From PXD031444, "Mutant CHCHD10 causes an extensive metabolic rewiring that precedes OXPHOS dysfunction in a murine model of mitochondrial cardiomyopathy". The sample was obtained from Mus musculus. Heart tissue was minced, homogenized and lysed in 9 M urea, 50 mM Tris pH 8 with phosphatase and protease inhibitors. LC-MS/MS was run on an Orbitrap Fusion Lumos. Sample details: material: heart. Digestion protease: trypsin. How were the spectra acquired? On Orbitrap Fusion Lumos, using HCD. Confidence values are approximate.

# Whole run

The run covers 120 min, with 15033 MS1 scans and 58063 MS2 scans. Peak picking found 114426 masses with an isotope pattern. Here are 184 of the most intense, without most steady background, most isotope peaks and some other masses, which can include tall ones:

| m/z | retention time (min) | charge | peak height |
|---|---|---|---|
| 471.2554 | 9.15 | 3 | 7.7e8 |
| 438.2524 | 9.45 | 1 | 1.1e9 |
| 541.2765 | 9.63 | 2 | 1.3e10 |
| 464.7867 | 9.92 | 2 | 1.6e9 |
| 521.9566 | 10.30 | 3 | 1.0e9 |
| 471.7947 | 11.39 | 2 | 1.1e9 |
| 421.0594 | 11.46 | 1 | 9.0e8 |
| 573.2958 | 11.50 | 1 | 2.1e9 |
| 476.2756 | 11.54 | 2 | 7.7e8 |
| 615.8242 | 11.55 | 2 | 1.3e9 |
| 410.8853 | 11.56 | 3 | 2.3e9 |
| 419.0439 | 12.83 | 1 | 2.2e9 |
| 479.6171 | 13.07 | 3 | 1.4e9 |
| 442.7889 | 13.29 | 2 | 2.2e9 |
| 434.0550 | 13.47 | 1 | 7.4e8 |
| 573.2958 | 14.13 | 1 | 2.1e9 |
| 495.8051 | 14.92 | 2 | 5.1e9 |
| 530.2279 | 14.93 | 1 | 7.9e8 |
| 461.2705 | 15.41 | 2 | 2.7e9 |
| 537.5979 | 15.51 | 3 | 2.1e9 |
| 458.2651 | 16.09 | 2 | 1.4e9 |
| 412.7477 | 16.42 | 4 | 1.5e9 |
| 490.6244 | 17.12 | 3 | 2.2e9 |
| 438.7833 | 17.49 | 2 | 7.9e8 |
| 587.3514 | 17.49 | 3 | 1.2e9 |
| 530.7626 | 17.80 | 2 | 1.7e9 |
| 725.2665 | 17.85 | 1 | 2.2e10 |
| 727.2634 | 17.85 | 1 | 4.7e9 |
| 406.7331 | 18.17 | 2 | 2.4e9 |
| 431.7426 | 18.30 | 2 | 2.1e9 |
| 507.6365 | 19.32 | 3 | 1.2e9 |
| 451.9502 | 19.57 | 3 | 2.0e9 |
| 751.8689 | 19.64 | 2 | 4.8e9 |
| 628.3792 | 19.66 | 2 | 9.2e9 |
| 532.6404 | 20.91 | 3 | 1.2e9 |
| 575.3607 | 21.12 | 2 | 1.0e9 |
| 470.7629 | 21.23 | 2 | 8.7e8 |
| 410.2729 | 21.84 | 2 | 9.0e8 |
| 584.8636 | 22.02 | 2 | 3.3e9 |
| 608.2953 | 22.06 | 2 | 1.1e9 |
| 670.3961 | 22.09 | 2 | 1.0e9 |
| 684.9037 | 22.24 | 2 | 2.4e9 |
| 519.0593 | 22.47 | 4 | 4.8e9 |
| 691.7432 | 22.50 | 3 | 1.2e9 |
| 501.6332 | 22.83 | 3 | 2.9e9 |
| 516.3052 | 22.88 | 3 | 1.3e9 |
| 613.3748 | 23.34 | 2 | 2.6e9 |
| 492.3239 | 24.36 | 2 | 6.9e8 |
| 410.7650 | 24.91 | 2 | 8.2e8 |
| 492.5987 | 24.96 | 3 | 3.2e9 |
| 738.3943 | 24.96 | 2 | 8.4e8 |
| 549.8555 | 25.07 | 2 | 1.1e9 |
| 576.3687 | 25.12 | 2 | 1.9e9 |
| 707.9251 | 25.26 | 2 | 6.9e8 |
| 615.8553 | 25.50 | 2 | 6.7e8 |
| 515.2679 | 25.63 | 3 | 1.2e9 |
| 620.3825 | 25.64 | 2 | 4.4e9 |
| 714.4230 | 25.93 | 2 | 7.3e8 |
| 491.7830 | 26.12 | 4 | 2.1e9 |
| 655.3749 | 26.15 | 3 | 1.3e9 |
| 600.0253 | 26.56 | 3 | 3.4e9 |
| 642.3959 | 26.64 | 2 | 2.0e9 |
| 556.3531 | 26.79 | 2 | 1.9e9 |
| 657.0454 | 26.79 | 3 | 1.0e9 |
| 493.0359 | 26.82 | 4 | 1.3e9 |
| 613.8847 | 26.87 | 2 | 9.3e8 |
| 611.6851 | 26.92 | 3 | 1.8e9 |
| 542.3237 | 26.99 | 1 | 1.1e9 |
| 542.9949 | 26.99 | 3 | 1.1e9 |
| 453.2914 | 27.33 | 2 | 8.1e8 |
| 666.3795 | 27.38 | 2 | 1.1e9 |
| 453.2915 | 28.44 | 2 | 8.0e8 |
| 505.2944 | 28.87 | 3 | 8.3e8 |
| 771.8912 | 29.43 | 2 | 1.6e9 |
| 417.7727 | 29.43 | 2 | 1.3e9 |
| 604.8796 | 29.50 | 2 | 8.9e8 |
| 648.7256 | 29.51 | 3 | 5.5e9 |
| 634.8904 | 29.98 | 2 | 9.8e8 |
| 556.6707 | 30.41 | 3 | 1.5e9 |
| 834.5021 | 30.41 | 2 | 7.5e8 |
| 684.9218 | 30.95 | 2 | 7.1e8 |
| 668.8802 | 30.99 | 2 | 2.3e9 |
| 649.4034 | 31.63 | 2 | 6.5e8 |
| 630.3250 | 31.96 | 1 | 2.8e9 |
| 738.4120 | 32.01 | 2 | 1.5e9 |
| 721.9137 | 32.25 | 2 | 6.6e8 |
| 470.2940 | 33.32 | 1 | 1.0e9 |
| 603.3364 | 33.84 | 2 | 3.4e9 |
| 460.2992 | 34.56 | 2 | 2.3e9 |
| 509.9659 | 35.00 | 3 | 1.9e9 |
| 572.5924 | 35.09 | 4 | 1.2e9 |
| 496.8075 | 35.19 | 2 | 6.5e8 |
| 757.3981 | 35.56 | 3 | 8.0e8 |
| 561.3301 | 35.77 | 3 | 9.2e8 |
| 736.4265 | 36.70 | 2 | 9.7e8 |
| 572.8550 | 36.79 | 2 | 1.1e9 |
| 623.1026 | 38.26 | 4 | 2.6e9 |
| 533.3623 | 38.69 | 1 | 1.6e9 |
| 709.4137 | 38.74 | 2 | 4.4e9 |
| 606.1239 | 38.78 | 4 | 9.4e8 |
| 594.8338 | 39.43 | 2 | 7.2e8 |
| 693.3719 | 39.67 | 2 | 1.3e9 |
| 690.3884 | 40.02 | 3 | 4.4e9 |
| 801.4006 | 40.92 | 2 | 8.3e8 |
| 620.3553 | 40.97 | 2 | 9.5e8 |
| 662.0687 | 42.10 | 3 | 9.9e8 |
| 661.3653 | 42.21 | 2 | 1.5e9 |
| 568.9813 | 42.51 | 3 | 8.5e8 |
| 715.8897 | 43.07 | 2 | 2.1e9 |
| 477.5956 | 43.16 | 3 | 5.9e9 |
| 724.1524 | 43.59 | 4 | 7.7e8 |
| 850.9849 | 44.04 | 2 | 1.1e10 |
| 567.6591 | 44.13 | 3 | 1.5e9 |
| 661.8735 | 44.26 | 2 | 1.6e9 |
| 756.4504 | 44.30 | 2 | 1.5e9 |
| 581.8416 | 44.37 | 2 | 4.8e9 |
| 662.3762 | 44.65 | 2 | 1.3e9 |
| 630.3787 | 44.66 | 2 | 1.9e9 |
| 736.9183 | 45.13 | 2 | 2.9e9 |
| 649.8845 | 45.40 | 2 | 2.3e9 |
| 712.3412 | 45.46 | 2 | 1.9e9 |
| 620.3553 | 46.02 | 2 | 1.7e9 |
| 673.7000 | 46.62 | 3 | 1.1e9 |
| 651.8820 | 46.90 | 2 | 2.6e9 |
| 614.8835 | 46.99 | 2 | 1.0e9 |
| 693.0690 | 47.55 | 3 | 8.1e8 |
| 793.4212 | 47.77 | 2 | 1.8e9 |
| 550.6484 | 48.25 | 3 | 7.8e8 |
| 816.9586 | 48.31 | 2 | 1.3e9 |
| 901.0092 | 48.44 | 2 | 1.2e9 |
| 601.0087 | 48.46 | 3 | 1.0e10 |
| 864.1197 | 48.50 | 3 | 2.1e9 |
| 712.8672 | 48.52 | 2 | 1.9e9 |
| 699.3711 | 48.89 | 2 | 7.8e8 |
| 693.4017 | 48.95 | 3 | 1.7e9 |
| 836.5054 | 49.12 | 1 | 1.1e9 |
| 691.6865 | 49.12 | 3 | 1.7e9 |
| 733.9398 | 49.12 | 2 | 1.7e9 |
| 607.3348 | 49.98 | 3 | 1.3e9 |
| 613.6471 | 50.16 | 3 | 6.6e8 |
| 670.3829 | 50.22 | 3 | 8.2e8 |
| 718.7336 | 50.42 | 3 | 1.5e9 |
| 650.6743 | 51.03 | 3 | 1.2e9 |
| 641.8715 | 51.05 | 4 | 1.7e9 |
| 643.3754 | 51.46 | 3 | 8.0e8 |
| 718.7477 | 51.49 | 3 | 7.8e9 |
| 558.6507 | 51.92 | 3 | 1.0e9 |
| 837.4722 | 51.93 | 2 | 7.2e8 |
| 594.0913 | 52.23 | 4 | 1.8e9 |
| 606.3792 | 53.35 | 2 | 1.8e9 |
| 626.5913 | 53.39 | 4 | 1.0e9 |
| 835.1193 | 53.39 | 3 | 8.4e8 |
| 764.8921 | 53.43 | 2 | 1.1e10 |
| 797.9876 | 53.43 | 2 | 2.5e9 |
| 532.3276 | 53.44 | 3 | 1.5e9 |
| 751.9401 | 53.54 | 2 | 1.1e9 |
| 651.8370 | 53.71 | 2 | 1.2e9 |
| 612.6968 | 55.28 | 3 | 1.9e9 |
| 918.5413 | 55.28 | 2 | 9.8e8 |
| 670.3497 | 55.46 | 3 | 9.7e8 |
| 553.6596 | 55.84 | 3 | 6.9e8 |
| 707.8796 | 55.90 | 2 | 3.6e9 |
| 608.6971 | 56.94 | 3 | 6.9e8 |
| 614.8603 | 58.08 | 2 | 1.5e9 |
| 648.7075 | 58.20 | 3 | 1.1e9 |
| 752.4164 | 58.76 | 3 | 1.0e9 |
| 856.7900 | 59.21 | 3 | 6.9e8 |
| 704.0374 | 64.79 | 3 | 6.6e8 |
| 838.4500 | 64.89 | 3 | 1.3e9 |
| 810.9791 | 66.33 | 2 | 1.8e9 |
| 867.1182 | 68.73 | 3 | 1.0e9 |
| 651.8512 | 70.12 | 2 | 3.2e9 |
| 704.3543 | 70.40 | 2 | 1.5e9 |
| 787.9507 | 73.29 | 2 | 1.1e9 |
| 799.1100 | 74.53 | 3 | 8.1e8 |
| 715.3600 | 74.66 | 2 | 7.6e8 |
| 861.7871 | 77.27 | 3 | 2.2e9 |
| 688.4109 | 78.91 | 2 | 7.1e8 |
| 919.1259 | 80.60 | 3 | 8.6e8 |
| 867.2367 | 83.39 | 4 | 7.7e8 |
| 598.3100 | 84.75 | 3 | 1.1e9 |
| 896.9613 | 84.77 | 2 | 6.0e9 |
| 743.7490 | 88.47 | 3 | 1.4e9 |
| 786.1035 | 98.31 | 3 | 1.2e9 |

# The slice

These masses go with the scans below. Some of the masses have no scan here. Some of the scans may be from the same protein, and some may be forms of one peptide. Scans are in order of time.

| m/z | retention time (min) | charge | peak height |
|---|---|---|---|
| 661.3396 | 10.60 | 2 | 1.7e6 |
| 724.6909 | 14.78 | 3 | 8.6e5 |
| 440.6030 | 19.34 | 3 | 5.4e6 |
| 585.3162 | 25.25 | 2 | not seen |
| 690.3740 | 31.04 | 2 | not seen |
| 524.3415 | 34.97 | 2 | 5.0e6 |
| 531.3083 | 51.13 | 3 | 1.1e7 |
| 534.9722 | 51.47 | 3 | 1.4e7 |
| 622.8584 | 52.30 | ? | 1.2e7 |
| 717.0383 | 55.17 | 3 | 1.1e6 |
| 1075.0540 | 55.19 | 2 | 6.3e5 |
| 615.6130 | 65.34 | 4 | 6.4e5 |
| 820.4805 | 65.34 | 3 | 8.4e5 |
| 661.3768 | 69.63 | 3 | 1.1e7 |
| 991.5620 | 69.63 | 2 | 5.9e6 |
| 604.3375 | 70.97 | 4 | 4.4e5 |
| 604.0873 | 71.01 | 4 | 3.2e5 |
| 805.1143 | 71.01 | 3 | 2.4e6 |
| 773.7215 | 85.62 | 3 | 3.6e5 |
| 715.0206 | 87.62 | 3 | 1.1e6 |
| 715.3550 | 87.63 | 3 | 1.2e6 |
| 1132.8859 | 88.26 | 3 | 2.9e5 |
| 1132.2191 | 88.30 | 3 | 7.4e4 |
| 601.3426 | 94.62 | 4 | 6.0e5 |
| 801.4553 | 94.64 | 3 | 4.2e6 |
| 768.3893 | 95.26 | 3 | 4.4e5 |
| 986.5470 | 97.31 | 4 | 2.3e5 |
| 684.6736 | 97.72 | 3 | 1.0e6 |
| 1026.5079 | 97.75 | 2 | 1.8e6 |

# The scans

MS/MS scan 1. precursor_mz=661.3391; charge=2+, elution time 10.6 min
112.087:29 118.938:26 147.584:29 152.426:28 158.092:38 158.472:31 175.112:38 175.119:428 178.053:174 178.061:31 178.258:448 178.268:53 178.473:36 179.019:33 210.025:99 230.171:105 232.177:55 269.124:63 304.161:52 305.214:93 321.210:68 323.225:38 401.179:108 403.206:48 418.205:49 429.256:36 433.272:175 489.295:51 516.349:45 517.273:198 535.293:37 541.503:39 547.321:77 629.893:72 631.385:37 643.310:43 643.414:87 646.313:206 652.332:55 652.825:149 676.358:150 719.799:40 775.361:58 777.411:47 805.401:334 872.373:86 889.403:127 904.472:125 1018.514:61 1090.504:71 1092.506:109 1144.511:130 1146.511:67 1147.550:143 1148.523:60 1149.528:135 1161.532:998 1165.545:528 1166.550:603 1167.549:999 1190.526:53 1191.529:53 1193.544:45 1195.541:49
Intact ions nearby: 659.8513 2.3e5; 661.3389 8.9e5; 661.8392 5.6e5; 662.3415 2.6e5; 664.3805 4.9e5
ID: (tmtpro)-QNEEVNER (confidence 0.99)
Source protein: FH1/FH2 domain-containing protein 3 (Fhod3, Q76LL6)
Annotated peaks:
ion	m/z
R-17 immonium	112.087
y1-17	158.092
y1	175.119
y2	304.161
intact tag	305.214
y3-17	401.179
y3	418.205
b1	433.272
y4	517.273
b2	547.321
y5	646.313
p-18(2+)	652.332
p-17(2+)	652.825
b3	676.358
y6	775.361
a4	777.411
b4	805.401
y7-17	872.373
y7	889.403
b5	904.472
b6	1018.514
b7	1147.550

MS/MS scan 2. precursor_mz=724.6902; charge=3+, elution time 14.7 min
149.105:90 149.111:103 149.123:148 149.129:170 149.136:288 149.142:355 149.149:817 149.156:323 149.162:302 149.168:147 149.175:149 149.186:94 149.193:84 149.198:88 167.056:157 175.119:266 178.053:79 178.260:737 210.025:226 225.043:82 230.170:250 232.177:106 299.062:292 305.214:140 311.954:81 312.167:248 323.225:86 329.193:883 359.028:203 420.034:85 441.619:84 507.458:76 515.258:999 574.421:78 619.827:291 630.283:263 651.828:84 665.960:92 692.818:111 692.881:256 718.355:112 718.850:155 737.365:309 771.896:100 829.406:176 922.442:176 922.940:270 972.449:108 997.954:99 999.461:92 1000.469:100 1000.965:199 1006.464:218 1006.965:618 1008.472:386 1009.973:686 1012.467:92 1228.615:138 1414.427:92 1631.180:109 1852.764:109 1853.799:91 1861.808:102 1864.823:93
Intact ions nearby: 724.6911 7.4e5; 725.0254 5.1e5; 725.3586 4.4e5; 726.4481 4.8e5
ID: (tmtpro)-STEDEEK(tmtpro)DDGEPGR (confidence 0.90)
Source protein: FH1/FH2 domain-containing protein 3 (Fhod3, Q76LL6)
Annotated peaks:
ion	m/z
y1	175.119
intact tag	305.214
y3-17	312.167
y3	329.193
y5	515.258
y6	630.283
y10(2+)	718.355
y10(2+)+i	718.850
b4	737.365
b8(2+)	771.896
b9(2+)	829.406
b11(2+)	922.442
b11(2+)+i	922.940

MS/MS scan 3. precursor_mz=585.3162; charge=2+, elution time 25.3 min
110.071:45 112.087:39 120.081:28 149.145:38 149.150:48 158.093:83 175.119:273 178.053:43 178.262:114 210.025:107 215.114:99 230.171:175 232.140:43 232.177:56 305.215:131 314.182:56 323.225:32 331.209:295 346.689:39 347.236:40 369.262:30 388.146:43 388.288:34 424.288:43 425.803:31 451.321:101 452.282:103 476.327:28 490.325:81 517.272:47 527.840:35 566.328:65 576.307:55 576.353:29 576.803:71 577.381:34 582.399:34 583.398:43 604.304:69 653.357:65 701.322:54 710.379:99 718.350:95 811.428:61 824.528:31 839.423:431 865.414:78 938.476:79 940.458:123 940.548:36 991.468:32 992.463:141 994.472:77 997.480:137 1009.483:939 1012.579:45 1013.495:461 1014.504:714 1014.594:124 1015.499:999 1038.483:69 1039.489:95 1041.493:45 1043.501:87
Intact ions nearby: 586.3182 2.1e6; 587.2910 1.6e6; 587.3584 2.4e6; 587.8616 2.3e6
ID: (tmtpro)-FNSGEVGR (confidence 0.99)
Source protein: FH1/FH2 domain-containing protein 3 (Fhod3, Q76LL6)
Annotated peaks:
ion	m/z
R-17 immonium	112.087
F immonium	120.081
y1-17	158.093
y1	175.119
y2-17	215.114
y2	232.140
intact tag	305.215
y3-17	314.182
y3	331.209
internal-NSGE	388.146
a1	424.288
b1	452.282
y5	517.272
b2	566.328
p-18(2+)	576.307
p-17(2+)	576.803
y6	604.304
b3	653.357
y7-17	701.322
b4	710.379
y7	718.350
a5	811.428
b5	839.423

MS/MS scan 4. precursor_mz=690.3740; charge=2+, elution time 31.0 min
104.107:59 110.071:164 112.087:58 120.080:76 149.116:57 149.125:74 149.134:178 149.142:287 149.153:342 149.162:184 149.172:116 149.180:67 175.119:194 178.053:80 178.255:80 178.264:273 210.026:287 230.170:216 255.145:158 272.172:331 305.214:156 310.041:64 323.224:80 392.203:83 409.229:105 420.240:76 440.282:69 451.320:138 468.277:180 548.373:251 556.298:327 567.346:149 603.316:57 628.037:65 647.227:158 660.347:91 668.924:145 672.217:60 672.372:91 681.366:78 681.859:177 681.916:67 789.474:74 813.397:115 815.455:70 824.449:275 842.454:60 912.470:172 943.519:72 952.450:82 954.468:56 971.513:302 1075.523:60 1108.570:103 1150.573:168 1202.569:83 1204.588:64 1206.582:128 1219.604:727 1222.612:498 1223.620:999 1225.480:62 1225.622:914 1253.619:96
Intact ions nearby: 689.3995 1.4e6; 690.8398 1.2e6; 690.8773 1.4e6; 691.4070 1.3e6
ID: (tmtpro)-YVQEFHPR (confidence 0.99)
Source protein: Protein SCO2 homolog, mitochondrial (Sco2, Q8VCL2)
Annotated peaks:
ion	m/z
H immonium	110.071
R-17 immonium	112.087
F immonium	120.080
y1	175.119
y2-17	255.145
y2	272.172
intact tag	305.214
y3-17	392.203
y3	409.229
a1	440.282
b1	468.277
y4	556.298
b2	567.346
b7(2+)	603.316
p-18(2+)	681.366
p-17(2+)	681.859
y6	813.397
b4	824.449
y7	912.470
a5	943.519
b5	971.513
b6	1108.570

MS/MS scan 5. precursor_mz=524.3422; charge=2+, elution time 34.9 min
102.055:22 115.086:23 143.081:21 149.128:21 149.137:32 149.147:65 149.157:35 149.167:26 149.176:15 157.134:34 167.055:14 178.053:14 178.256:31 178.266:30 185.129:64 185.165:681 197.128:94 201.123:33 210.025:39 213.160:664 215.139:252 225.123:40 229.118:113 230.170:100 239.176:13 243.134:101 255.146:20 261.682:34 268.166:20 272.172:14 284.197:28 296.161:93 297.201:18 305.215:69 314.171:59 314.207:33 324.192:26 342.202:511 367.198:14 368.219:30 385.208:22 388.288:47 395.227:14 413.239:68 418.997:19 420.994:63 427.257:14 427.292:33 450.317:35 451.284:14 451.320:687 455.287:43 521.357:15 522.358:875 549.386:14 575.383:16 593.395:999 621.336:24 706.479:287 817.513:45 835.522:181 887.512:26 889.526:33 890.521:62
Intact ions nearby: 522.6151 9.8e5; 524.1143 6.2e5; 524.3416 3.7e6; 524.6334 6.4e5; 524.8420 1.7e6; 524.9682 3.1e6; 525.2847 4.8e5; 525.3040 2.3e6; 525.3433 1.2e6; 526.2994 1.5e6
ID: LVEIAAK(tmtpro) (confidence 0.98)
Source protein: Peroxisomal acyl-coenzyme A oxidase 1 (Acox1, Q9R0H0)
Annotated peaks:
ion	m/z
E immonium	102.055
internal-AA-28	115.086
internal-AA	143.081
internal-IA-28	157.134
internal-IA	185.129
a2	185.165
internal-VE-28	201.123
b2	213.160
internal-EI-28	215.139
internal-EI-18	225.123
internal-VE	229.118
internal-EI	243.134
internal-EIA-18	296.161
intact tag	305.215
internal-EIA	314.171
a3	314.207
b3-18	324.192
b3	342.202
internal-EIAA	385.208
internal-VEIA	413.239
a4	427.292
y1	451.320
b4	455.287
y2	522.358
y3-18	575.383
y3	593.395
y4	706.479
y5-18	817.513
y5	835.522

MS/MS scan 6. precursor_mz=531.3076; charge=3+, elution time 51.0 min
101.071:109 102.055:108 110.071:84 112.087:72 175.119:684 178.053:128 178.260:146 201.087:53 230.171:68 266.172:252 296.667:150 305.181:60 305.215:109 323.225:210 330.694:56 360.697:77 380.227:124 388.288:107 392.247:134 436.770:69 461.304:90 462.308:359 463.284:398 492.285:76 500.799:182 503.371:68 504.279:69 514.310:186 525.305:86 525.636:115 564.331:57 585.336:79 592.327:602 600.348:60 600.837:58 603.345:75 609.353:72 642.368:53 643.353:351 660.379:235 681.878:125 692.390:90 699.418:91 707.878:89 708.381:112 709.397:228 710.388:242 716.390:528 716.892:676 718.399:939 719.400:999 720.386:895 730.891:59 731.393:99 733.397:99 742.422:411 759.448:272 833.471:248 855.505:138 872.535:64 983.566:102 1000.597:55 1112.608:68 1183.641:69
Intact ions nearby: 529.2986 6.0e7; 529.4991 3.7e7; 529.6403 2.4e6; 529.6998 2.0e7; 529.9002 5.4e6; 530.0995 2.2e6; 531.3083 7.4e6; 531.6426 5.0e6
ID: (tmtpro)-SAEQIVESIRR (confidence 0.99)
Source protein: Protein SCO2 homolog, mitochondrial (Sco2, Q8VCL2)
Annotated peaks:
ion	m/z
Q immonium	101.071
E immonium	102.055
R-17 immonium	112.087
y1	175.119
internal-AE	201.087
y4(2+)	266.172
intact tag	305.215
y5(2+)	330.694
y6(2+)	380.227
b1	392.247
y7(2+)	436.770
b2	463.284
y8-17(2+)	492.285
y8(2+)	500.799
y4-17	514.310
p-18(3+)	525.305
p-17(3+)	525.636
a3	564.331
b3	592.327
y10(2+)	600.837
y5-18	642.368
y5-17	643.353
y5	660.379
a4	692.390
b10(2+)	709.397
b4	720.386
y6-17	742.422
y6	759.448
b5	833.471
y7-17	855.505
y7	872.535
y8-17	983.566
y8	1000.597
y9-17	1112.608
y10-17	1183.641

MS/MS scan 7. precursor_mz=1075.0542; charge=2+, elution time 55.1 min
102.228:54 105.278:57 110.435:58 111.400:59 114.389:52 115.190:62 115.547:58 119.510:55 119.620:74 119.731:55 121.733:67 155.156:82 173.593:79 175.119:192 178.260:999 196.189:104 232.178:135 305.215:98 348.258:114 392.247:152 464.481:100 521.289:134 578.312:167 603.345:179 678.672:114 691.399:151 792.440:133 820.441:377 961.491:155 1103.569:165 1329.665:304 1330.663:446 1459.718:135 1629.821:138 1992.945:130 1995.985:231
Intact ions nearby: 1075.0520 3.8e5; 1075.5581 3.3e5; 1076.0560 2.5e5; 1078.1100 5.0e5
ID: (tmtpro)-SEGLEPEAAGTAESEVLR (confidence 0.99)
Source protein: EH domain-binding protein 1-like protein 1 (Ehbp1l1, Q99MS7)
Annotated peaks:
ion	m/z
y1	175.119
intact tag	305.215
b1	392.247
b2	521.289
b3	578.312
y5	603.345
b4	691.399
a5	792.440
b5	820.441
y9	961.491
y11	1103.569
y13	1329.665
y13+i	1330.663

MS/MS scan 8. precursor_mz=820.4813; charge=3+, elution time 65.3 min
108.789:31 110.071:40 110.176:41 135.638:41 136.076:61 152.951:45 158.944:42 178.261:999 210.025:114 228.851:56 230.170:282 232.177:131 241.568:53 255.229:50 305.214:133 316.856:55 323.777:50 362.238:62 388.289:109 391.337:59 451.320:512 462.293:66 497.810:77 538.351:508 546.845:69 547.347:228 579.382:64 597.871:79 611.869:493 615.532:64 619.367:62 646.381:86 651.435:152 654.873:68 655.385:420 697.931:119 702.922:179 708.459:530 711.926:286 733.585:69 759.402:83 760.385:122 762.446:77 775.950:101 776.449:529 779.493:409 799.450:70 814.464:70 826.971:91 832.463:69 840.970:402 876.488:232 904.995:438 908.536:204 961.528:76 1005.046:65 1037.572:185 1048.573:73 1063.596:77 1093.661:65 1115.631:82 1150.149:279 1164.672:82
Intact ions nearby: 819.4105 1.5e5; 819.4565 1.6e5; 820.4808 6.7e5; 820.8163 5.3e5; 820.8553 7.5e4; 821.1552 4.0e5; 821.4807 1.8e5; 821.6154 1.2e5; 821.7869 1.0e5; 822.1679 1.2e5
ID: (tmtpro)-GK(tmtpro)EAVESLEEAGLSK(tmtpro) (confidence 0.99)
Source protein: EH domain-binding protein 1-like protein 1 (Ehbp1l1, Q99MS7)
Annotated peaks:
ion	m/z
intact tag	305.214
b1	362.238
y1	451.320
b3(2+)	462.293
b4(2+)	497.810
y2	538.351
b5(2+)	547.347
b6(2+)	611.869
b7-18(2+)	646.381
y3	651.435
b7(2+)	655.385
b8-18(2+)	702.922
y4	708.459
b8(2+)	711.926
b9(2+)	776.449
y5	779.493
p-18(3+)	814.464
b10-17(2+)	832.463
b10(2+)	840.970
b11(2+)	876.488
b12(2+)	904.995
y6	908.536
b13(2+)	961.528
b14(2+)	1005.046
y7	1037.572

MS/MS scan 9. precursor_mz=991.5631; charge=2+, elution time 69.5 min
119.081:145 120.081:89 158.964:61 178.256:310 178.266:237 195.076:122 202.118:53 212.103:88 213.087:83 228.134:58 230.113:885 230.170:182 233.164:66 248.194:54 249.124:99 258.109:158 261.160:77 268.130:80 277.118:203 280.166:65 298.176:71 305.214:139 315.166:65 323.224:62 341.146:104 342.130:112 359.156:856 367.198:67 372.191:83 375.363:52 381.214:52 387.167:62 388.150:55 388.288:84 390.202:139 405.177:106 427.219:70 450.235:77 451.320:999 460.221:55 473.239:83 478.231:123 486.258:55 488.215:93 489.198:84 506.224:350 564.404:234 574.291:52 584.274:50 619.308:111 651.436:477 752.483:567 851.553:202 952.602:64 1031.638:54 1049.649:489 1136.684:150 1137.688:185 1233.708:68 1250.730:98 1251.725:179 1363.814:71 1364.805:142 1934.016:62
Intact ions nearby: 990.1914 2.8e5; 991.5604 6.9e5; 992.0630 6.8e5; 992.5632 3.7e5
ID: TQEFILNSPTVTSIK(tmtpro) (confidence 0.99)
Source protein: Peroxisomal acyl-coenzyme A oxidase 1 (Acox1, Q9R0H0)
Annotated peaks:
ion	m/z
F immonium	120.081
a2	202.118
b2-18	212.103
b2-17	213.087
internal-LN	228.134
b2	230.113
internal-FI-28	233.164
internal-EF-28	249.124
internal-QE	258.109
internal-FI	261.160
internal-EF	277.118
internal-PTV-18	280.166
internal-PTV	298.176
intact tag	305.214
internal-LNS	315.166
b3-18	341.146
b3-17	342.130
b3	359.156
internal-EFI-18	372.191
internal-QEF-18	387.167
internal-EFI	390.202
internal-QEF	405.177
y1	451.320
a4	478.231
internal-PTVTS	486.258
b4-18	488.215
b4-17	489.198
b4	506.224
y2	564.404
b5	619.308
y3	651.436
y4	752.483
y5	851.553
y6	952.602
y7-18	1031.638
y7	1049.649
y8	1136.684
y8+i	1137.688
y9-17	1233.708
y9	1250.730
y10	1363.814

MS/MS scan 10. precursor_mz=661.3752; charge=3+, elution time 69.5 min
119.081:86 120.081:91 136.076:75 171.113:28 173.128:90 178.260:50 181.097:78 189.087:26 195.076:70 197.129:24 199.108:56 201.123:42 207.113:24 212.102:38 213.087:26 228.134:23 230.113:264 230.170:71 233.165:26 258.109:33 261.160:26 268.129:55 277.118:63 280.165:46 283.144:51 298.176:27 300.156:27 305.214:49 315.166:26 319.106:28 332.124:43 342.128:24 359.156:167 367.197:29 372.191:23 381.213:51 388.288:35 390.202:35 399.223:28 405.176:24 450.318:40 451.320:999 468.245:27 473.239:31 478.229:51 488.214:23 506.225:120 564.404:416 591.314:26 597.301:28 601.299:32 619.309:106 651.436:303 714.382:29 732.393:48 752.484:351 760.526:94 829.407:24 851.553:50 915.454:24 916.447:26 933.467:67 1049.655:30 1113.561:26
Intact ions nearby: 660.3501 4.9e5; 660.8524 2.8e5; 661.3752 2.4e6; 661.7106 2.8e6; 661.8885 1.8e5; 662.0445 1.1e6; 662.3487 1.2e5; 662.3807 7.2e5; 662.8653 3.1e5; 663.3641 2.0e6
Same neutral mass as scan 9, at another charge and at about the same time. Recurring here: scan 9's b4, b5, y1, y2, y3, y4, y5 and y7.
ID: TQEFILNSPTVTSIK(tmtpro) (confidence 0.99)
Source protein: Peroxisomal acyl-coenzyme A oxidase 1 (Acox1, Q9R0H0)
Annotated peaks:
ion	m/z
F immonium	120.081
internal-PT-28	171.113
internal-TV-28	173.128
internal-PT-18	181.097
internal-TS	189.087
internal-PT	199.108
internal-TV	201.123
b2-18	212.102
b2-17	213.087
internal-LN	228.134
b2	230.113
internal-FI-28	233.165
internal-QE	258.109
internal-FI	261.160
internal-EF	277.118
internal-PTV-18	280.165
internal-PTV	298.176
intact tag	305.214
internal-LNS	315.166
b3-17	342.128
b3	359.156
internal-EFI-18	372.191
internal-EFI	390.202
internal-PTVT	399.223
internal-QEF	405.176
y1	451.320
a4	478.229
b4-18	488.214
b4	506.225
y2	564.404
a5	591.314
b5-18	601.299
b5	619.309
y3	651.436
b6-18	714.382
b6	732.393
y4	752.484
b7-17	829.407
y5	851.553
b8-18	915.454
b8-17	916.447
b8	933.467
y7	1049.655
b10-18	1113.561

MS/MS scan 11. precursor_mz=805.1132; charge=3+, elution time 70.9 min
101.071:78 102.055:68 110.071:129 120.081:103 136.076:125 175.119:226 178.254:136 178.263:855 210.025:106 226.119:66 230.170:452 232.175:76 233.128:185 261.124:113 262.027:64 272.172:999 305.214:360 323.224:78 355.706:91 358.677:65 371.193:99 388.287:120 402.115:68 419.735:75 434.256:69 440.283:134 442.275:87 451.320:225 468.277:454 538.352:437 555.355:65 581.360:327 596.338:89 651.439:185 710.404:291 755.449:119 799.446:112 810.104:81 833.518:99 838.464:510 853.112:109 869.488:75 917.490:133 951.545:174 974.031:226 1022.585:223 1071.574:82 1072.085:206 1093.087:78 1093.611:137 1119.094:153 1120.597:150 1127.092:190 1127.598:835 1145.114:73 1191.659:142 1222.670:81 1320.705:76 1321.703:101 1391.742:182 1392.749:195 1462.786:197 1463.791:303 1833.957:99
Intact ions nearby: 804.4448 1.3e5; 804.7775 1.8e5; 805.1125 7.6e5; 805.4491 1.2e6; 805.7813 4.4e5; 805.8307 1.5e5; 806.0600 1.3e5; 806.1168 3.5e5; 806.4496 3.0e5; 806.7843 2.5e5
ID: (tmtpro)-YLEQLAAETQEK(tmtpro)EPR (confidence 0.99)
Source protein: FH1/FH2 domain-containing protein 3 (Fhod3, Q76LL6)
Annotated peaks:
ion	m/z
Q immonium	101.071
E immonium	102.055
Y immonium	136.076
y1	175.119
y2	272.172
intact tag	305.214
internal-LEQ	371.193
a1	440.283
b1	468.277
b2	581.360
y7(2+)	596.338
b3	710.404
y4	833.518
b4	838.464
b5	951.545
b6	1022.585
b13(2+)	1071.574
b13(2+)+i	1072.085
b7	1093.611
y7	1191.659
b8	1222.670
y8	1320.705
y8+i	1321.703
y9	1391.742
y9+i	1392.749
y10	1462.786
y10+i	1463.791

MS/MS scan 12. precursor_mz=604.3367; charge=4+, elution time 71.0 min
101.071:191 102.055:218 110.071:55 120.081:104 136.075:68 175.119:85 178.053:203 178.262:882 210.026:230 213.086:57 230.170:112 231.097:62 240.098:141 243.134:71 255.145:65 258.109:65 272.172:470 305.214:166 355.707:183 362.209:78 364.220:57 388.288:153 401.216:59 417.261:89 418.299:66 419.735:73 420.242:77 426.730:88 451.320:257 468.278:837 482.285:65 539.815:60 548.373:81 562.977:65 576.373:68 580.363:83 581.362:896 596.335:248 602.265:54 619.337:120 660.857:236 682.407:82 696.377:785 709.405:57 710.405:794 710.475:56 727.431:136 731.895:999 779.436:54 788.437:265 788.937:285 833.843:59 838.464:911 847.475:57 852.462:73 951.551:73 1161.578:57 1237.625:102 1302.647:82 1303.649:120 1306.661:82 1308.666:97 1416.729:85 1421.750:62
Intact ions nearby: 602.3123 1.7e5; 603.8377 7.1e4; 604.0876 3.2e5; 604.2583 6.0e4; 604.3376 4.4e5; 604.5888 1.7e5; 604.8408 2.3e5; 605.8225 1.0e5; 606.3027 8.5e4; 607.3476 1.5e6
ID: (tmtpro)-YLEQLAAETQEK(tmtpro)EPR isolated at M+1 (confidence 0.99)
Source protein: FH1/FH2 domain-containing protein 3 (Fhod3, Q76LL6)
Annotated peaks:
ion	m/z
Q immonium	101.071
E immonium	102.055
Y immonium	136.075
y1	175.119
internal-ET-18	213.086
internal-ET	231.097
internal-EQ-18	240.098
internal-LE	243.134
y2-17	255.145
internal-EQ	258.109
y2	272.172
intact tag	305.214
y3	401.216
y4(2+)	417.261
b1	468.278
b2	581.362
y7(2+)	596.335
y8(2+)	660.857
a3	682.407
y9(2+)	696.377
b3	710.405
y10(2+)	731.895
y11-18(2+)	779.436
y11(2+)	788.437
y11(2+)+i	788.937
b4	838.464
y12(2+)	852.462
b5	951.551

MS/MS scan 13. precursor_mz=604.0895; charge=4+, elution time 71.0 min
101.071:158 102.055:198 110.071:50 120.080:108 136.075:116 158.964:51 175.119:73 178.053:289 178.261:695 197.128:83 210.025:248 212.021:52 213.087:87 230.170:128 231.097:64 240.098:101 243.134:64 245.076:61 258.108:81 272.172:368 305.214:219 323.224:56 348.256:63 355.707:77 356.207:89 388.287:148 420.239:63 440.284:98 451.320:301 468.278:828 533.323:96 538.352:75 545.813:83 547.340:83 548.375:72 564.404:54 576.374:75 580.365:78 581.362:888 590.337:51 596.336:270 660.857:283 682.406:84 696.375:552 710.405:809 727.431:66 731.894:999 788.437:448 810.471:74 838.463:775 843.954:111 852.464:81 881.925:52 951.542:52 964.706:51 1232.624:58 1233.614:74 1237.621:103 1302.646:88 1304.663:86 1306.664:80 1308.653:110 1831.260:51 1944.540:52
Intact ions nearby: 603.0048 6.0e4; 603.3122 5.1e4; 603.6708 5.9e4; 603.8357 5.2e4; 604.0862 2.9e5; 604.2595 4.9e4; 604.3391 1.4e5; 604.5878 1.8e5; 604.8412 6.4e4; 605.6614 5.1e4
Same neutral mass as scan 11, at another charge and at about the same time. The peaks in common include that scan's b1, b2, b3, b4, b5, y1, y2 and y7(2+).
ID: (tmtpro)-YLEQLAAETQEK(tmtpro)EPR (confidence 0.99)
Source protein: FH1/FH2 domain-containing protein 3 (Fhod3, Q76LL6)
Annotated peaks:
ion	m/z
Q immonium	101.071
E immonium	102.055
Y immonium	136.075
y1	175.119
internal-ET-18	213.087
internal-ET	231.097
internal-EQ-18	240.098
internal-LE	243.134
internal-EQ	258.108
y2	272.172
intact tag	305.214
a1	440.284
b1	468.278
y6(2+)	545.813
b2	581.362
y7(2+)	596.336
y8(2+)	660.857
a3	682.406
y9(2+)	696.375
b3	710.405
y10(2+)	731.894
y11(2+)	788.437
a4	810.471
b4	838.463
y12-17(2+)	843.954
y12(2+)	852.464
b5	951.542

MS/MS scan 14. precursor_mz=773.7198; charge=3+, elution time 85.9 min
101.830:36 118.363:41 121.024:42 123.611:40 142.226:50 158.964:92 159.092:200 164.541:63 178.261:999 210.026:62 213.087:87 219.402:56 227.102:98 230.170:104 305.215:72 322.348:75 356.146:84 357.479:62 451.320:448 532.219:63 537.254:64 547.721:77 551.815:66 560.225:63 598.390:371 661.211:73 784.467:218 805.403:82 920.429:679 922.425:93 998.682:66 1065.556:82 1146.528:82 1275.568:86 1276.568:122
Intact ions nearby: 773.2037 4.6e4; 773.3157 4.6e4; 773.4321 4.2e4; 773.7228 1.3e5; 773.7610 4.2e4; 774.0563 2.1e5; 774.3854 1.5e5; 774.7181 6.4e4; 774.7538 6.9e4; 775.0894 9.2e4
ID: MREFGIADPEEIM(ox)WFK(tmtpro) (confidence 0.90)
Source protein: Peroxisomal acyl-coenzyme A oxidase 1 (Acox1, Q9R0H0)
Annotated peaks:
ion	m/z
W immonium	159.092
internal-DP	213.087
internal-PE	227.102
intact tag	305.215
internal-PEE	356.146
y1	451.320
y2	598.390
y3	784.467
b7	805.403
b8	920.429
b10	1146.528
b11	1275.568
b11+i	1276.568

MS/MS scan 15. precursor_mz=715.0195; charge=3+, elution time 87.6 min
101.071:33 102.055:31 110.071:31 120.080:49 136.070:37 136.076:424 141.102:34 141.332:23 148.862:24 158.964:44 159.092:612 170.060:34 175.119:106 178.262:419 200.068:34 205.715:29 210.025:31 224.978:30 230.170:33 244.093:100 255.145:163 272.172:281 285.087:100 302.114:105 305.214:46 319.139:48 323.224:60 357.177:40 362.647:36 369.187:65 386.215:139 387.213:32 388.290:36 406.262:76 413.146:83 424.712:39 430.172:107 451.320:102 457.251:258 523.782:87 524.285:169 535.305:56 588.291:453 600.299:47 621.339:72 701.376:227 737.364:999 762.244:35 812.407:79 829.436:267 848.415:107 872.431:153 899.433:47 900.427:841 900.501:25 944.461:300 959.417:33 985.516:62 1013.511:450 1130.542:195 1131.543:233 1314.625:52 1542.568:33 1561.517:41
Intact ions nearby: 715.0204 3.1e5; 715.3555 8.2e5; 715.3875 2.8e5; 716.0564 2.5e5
ID: (tmtpro)-TESDYIWDQLMANPR (confidence 0.99)
Source protein: FH1/FH2 domain-containing protein 3 (Fhod3, Q76LL6)
Annotated peaks:
ion	m/z
Q immonium	101.071
E immonium	102.055
Y immonium	136.076
W immonium	159.092
y1	175.119
internal-DQ	244.093
y2-17	255.145
y2	272.172
internal-WD	302.114
intact tag	305.214
internal-DQL	357.177
y3-17	369.187
y3	386.215
b1	406.262
internal-WDQ	430.172
y4	457.251
b2	535.305
y5	588.291
y6	701.376
b4	737.364
y7-17	812.407
y7	829.436
a5	872.431
b5	900.427
y8	944.461
a6	985.516
b6	1013.511
y9	1130.542
y9+i	1131.543
b8	1314.625

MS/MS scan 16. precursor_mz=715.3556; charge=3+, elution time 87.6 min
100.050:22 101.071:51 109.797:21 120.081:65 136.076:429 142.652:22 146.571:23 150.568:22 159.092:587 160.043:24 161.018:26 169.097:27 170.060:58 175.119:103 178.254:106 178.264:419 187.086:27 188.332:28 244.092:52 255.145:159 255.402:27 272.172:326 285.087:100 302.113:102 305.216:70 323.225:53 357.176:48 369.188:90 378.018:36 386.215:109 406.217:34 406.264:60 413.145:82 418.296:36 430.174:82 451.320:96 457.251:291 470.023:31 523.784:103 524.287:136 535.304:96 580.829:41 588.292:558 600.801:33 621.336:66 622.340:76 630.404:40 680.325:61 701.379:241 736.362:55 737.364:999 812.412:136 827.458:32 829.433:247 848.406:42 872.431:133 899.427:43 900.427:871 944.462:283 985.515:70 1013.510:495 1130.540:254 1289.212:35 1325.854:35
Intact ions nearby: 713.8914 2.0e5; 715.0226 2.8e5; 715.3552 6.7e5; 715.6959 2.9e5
ID: (tmtpro)-TESDYIWDQLMANPR isolated at M+1 (confidence 0.99)
Source protein: FH1/FH2 domain-containing protein 3 (Fhod3, Q76LL6)
Annotated peaks:
ion	m/z
Q immonium	101.071
Y immonium	136.076
W immonium	159.092
y1	175.119
internal-DQ	244.092
y2-17	255.145
y2	272.172
internal-WD	302.113
intact tag	305.216
internal-DQL	357.176
y3-17	369.188
y3	386.215
b1	406.264
internal-WDQ	430.174
y4	457.251
b2	535.304
y5	588.292
b3	622.340
y6	701.379
b4	737.364
y7-17	812.412
y7	829.433
a5	872.431
b5	900.427
y8	944.462
a6	985.515
b6	1013.510
y9	1130.540

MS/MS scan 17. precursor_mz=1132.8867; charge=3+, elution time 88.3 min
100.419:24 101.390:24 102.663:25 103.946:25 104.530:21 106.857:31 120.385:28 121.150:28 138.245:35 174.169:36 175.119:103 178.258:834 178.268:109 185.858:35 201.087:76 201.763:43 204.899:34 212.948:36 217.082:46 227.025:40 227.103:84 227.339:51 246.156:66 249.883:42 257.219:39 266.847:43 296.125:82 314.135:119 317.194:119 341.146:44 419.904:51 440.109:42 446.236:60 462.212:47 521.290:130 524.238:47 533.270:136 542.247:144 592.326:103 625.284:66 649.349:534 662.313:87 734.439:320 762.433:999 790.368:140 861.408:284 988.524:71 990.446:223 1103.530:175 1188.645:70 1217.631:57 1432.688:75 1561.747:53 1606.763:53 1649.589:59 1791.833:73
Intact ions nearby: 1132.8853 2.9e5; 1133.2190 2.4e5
ID: (tmtpro)-TDAGIPESLDTEAGTAESEILEAQESEAAR isolated at M+2 (confidence 0.99)
Source protein: EH domain-binding protein 1-like protein 1 (Ehbp1l1, Q99MS7)
Annotated peaks:
ion	m/z
y1	175.119
internal-EA	201.087
internal-ES	217.082
internal-PE	227.103
y2	246.156
internal-PES-18	296.125
internal-PES	314.135
y3	317.194
y4	446.236
b2	521.290
y5	533.270
internal-PESLD	542.247
b3	592.326
b4	649.349
y6	662.313
a5	734.439
b5	762.433
y7	790.368
y8	861.408
b7	988.524
y9	990.446
y10	1103.530
b9	1188.645
y13	1432.688
y14	1561.747

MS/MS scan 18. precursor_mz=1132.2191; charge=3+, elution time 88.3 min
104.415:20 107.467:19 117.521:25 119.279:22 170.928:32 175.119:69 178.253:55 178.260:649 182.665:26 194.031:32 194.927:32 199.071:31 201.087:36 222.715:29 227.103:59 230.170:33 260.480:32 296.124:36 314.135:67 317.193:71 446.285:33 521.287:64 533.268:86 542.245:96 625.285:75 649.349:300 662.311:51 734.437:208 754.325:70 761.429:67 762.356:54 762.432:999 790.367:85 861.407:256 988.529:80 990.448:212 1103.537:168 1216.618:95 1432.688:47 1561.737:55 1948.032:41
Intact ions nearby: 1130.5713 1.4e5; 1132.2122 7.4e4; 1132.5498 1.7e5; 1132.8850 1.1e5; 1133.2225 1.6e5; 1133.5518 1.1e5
ID: (tmtpro)-TDAGIPESLDTEAGTAESEILEAQESEAAR (confidence 0.99)
Source protein: EH domain-binding protein 1-like protein 1 (Ehbp1l1, Q99MS7)
Annotated peaks:
ion	m/z
y1	175.119
internal-EA	201.087
internal-PE	227.103
internal-PES-18	296.124
internal-PES	314.135
y3	317.193
b2	521.287
y5	533.268
internal-PESLD	542.245
b4	649.349
y6	662.311
a5	734.437
b5	762.432
y7	790.367
y8	861.407
b7	988.529
y9	990.448
y10	1103.537
y11	1216.618
y13	1432.688
y14	1561.737

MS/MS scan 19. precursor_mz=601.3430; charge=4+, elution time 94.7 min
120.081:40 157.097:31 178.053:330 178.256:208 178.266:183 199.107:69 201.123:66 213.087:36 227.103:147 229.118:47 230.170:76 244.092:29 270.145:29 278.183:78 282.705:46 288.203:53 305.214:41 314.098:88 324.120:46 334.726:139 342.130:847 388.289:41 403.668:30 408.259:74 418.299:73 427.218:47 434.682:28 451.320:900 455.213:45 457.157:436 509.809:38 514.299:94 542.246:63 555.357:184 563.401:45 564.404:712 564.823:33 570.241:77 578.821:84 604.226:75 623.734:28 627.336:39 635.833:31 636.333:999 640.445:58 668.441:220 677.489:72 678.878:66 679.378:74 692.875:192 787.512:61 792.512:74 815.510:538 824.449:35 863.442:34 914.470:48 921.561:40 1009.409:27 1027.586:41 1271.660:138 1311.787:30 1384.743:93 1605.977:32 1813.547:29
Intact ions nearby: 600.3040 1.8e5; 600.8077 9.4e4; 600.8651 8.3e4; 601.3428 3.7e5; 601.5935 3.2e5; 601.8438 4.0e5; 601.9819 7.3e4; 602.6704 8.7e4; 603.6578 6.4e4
ID: (tmtpro)-LHLFPDEDIPEDILK(tmtpro) (confidence 0.99)
Source protein: Large ribosomal subunit protein uL13m (Mrpl13, Q9D1P0)
Annotated peaks:
ion	m/z
F immonium	120.081
internal-PE-28	199.107
internal-DI-28	201.123
internal-PD	213.087
internal-PE	227.103
internal-DI	229.118
b2(2+)	278.183
y2(2+)	282.705
intact tag	305.214
internal-PDE-18	324.120
b3(2+)	334.726
internal-PDE	342.130
b4(2+)	408.259
b1	418.299
y1	451.320
internal-EDIP	455.213
internal-PDED	457.157
y6(2+)	509.809
b6(2+)	514.299
b2	555.357
y2	564.404
internal-PDEDI	570.241
b7(2+)	578.821
b8(2+)	636.333
a3	640.445
b3	668.441
y3	677.489
y9-18(2+)	679.378
b9(2+)	692.875
a4	787.512
y4	792.512
b4	815.510
b12(2+)	863.442
y5	921.561
b6	1027.586
b8	1271.660
b9	1384.743

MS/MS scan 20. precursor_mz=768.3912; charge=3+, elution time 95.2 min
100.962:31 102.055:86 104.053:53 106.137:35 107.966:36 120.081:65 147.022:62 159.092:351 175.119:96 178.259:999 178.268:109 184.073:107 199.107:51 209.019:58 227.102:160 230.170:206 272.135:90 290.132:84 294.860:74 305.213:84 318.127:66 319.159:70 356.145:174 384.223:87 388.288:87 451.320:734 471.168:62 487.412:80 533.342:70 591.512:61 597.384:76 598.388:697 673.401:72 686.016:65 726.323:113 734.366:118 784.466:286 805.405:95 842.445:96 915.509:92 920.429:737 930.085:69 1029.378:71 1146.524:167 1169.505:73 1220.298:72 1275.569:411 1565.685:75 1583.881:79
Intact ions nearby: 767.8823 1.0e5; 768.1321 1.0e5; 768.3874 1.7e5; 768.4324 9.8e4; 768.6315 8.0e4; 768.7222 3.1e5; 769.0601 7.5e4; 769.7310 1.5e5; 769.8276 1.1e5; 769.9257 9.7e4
Compared with scan 14, this peptide measures about 15.99 Da lighter. The peaks in common include scan 14's b7, b8, b10, b11, y1, y2 and y3.
ID: MREFGIADPEEIMWFK(tmtpro) (confidence 0.99)
Source protein: Peroxisomal acyl-coenzyme A oxidase 1 (Acox1, Q9R0H0)
Annotated peaks:
ion	m/z
E immonium	102.055
M immonium	104.053
F immonium	120.081
W immonium	159.092
internal-PE-28	199.107
internal-PE	227.102
internal-MW-28	290.132
intact tag	305.213
internal-MW	318.127
internal-PEE	356.145
y3-17(2+)	384.223
y1	451.320
y2	598.388
b6	734.366
y3	784.466
b7	805.405
y4	915.509
b8	920.429
b10	1146.524
b11	1275.569

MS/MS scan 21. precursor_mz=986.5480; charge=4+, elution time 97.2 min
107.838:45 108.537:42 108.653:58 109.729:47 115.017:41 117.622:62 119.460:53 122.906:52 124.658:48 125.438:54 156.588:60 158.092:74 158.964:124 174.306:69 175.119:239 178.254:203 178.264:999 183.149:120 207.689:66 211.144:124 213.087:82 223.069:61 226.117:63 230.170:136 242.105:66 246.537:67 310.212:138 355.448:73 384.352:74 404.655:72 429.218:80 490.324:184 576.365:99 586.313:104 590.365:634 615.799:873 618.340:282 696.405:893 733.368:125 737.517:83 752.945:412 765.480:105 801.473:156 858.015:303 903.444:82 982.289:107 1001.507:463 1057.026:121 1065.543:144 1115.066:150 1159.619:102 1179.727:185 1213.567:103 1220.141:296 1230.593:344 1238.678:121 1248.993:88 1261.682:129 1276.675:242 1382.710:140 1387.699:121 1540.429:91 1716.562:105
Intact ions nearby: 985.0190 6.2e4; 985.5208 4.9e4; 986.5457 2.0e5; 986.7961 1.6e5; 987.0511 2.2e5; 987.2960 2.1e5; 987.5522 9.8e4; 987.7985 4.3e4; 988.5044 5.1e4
ID: (tmtpro)-K(tmtpro)LEAEPDLPLVQPVFITVDPERDDVAAMAR (confidence 0.90)
Source protein: Protein SCO2 homolog, mitochondrial (Sco2, Q8VCL2)
Annotated peaks:
ion	m/z
y1-17	158.092
y1	175.119
internal-LP-28	183.149
internal-LP	211.144
internal-PD	213.087
internal-QP	226.117
internal-PLV	310.212
b3(2+)	490.324
b5(2+)	590.365
y11(2+)	615.799
y6	618.340
b7(2+)	696.405
y7	733.368
b1	737.517
b8(2+)	752.945
b9(2+)	801.473
b10(2+)	858.015
y16(2+)	903.444
p-17(4+)	982.289
y18(2+)	1001.507
y19-17(2+)	1057.026
y19(2+)	1065.543
y20(2+)	1115.066
b5	1179.727
y11-17	1213.567
y22(2+)	1220.141
y11	1230.593
y23(2+)	1276.675
y25(2+)	1382.710

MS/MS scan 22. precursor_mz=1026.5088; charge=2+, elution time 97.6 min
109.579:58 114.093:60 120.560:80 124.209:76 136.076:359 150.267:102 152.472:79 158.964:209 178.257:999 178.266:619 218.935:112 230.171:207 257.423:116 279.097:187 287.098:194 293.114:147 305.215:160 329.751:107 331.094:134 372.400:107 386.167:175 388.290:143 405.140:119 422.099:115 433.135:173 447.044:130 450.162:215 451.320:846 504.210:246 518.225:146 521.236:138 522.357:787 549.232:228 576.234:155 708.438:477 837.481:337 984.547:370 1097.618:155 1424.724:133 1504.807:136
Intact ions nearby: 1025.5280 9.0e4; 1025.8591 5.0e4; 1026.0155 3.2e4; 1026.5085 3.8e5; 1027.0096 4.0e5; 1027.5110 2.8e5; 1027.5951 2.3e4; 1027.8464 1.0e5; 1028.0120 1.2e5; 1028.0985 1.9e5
ID: YDGNVYENLFEWAK(tmtpro) (confidence 0.99)
Source protein: Peroxisomal acyl-coenzyme A oxidase 1 (Acox1, Q9R0H0)
Annotated peaks:
ion	m/z
Y immonium	136.076
b2	279.097
internal-DGN	287.098
internal-YE	293.114
intact tag	305.215
internal-DGNV	386.167
b4-17	433.135
b4	450.162
y1	451.320
a5	521.236
y2	522.357
b5	549.232
y3	708.438
y4	837.481
y5	984.547

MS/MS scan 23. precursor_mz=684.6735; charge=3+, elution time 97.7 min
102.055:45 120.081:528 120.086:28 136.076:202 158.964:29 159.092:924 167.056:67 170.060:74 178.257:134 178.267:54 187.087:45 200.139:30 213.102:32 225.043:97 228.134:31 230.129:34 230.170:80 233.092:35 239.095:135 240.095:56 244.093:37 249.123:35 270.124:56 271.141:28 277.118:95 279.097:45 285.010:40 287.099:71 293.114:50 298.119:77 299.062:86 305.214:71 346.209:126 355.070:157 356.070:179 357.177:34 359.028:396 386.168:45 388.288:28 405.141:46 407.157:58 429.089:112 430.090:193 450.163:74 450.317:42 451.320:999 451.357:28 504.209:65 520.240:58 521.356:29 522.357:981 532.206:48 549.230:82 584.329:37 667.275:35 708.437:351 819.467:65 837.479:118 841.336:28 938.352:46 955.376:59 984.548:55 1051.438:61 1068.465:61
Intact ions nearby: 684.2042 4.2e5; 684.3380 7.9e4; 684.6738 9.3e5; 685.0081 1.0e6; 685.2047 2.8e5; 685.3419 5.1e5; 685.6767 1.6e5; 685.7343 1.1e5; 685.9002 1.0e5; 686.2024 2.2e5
Same neutral mass as scan 22, at another charge and at about the same time. Recurring here: that scan's b2, b4, b5, y1, y2, y3, y4 and y5.
ID: YDGNVYENLFEWAK(tmtpro) (confidence 0.99)
Source protein: Peroxisomal acyl-coenzyme A oxidase 1 (Acox1, Q9R0H0)
Annotated peaks:
ion	m/z
E immonium	102.055
F immonium	120.081
Y immonium	136.076
W immonium	159.092
internal-NL-28	200.139
internal-NL	228.134
internal-EN	244.093
internal-FE-28	249.123
internal-GNV	271.141
internal-FE	277.118
b2	279.097
internal-DGN	287.099
internal-YE	293.114
intact tag	305.214
y3-17(2+)	346.209
internal-ENL	357.177
internal-DGNV	386.168
internal-YEN	407.157
b4	450.163
y1	451.320
internal-YENL	520.240
y2	522.357
b5-17	532.206
b5	549.230
y3	708.437
y4-18	819.467
y4	837.479
b7	841.336
b8-17	938.352
b8	955.376
y5	984.548
b9-17	1051.438
b9	1068.465

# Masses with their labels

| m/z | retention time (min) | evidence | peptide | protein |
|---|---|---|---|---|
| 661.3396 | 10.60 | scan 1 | (tmtpro)-QNEEVNER | Fhod3 |
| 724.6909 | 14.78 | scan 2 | (tmtpro)-STEDEEK(tmtpro)DDGEPGR | Fhod3 |
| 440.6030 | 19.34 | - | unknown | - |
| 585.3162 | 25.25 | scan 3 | (tmtpro)-FNSGEVGR | Fhod3 |
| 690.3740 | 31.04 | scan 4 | (tmtpro)-YVQEFHPR | Sco2 |
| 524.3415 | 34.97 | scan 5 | LVEIAAK(tmtpro) | Acox1 |
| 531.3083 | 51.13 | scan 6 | (tmtpro)-SAEQIVESIRR | Sco2 |
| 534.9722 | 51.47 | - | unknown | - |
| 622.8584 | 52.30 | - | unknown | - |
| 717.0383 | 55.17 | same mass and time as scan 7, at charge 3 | (tmtpro)-SEGLEPEAAGTAESEVLR | Ehbp1l1 |
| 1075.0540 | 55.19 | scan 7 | (tmtpro)-SEGLEPEAAGTAESEVLR | Ehbp1l1 |
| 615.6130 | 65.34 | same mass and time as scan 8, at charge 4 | (tmtpro)-GK(tmtpro)EAVESLEEAGLSK(tmtpro) | Ehbp1l1 |
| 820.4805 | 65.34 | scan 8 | (tmtpro)-GK(tmtpro)EAVESLEEAGLSK(tmtpro) | Ehbp1l1 |
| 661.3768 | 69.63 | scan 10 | TQEFILNSPTVTSIK(tmtpro) | Acox1 |
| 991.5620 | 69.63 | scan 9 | TQEFILNSPTVTSIK(tmtpro) | Acox1 |
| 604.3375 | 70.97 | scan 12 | (tmtpro)-YLEQLAAETQEK(tmtpro)EPR isolated at M+1 | Fhod3 |
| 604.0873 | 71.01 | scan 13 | (tmtpro)-YLEQLAAETQEK(tmtpro)EPR | Fhod3 |
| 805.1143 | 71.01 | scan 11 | (tmtpro)-YLEQLAAETQEK(tmtpro)EPR | Fhod3 |
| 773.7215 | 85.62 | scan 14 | MREFGIADPEEIM(ox)WFK(tmtpro) | Acox1 |
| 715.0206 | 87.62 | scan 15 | (tmtpro)-TESDYIWDQLMANPR | Fhod3 |
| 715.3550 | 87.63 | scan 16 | (tmtpro)-TESDYIWDQLMANPR isolated at M+1 | Fhod3 |
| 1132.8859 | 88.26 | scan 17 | (tmtpro)-TDAGIPESLDTEAGTAESEILEAQESEAAR isolated at M+2 | Ehbp1l1 |
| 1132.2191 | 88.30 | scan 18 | (tmtpro)-TDAGIPESLDTEAGTAESEILEAQESEAAR | Ehbp1l1 |
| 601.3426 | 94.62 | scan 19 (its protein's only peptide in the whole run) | (tmtpro)-LHLFPDEDIPEDILK(tmtpro) | Mrpl13 (rests on one peptide) |
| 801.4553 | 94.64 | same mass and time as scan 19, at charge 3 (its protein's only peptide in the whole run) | (tmtpro)-LHLFPDEDIPEDILK(tmtpro) | Mrpl13 (rests on one peptide) |
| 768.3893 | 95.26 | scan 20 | MREFGIADPEEIMWFK(tmtpro) | Acox1 |
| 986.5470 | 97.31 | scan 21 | (tmtpro)-K(tmtpro)LEAEPDLPLVQPVFITVDPERDDVAAMAR | Sco2 |
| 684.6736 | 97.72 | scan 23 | YDGNVYENLFEWAK(tmtpro) | Acox1 |
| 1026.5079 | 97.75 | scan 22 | YDGNVYENLFEWAK(tmtpro) | Acox1 |

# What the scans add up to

- Scans 1, 2, 3, 11, 12, 13, 15 and 16: 5 peptides of FH1/FH2 domain-containing protein 3 (Fhod3, Q76LL6). These scans cover residues 651-665, 773-780, 847-860, 910-917 and 940-954 of its 1578 residues.
- Scans 4, 6 and 21: 3 peptides of Protein SCO2 homolog, mitochondrial (Sco2, Q8VCL2). These scans cover residues 139-176 and 235-245 of its 255 residues.
- Scans 5, 9, 10, 14, 20, 22 and 23: 4 peptides of Peroxisomal acyl-coenzyme A oxidase 1 (Acox1, Q9R0H0). These scans cover residues 74-89, 160-174, 494-500 and 624-637 of its 661 residues.
- Scans 7, 8, 17 and 18: 3 peptides of EH domain-binding protein 1-like protein 1 (Ehbp1l1, Q99MS7). These scans cover residues 576-623 and 1158-1172 of its 1716 residues.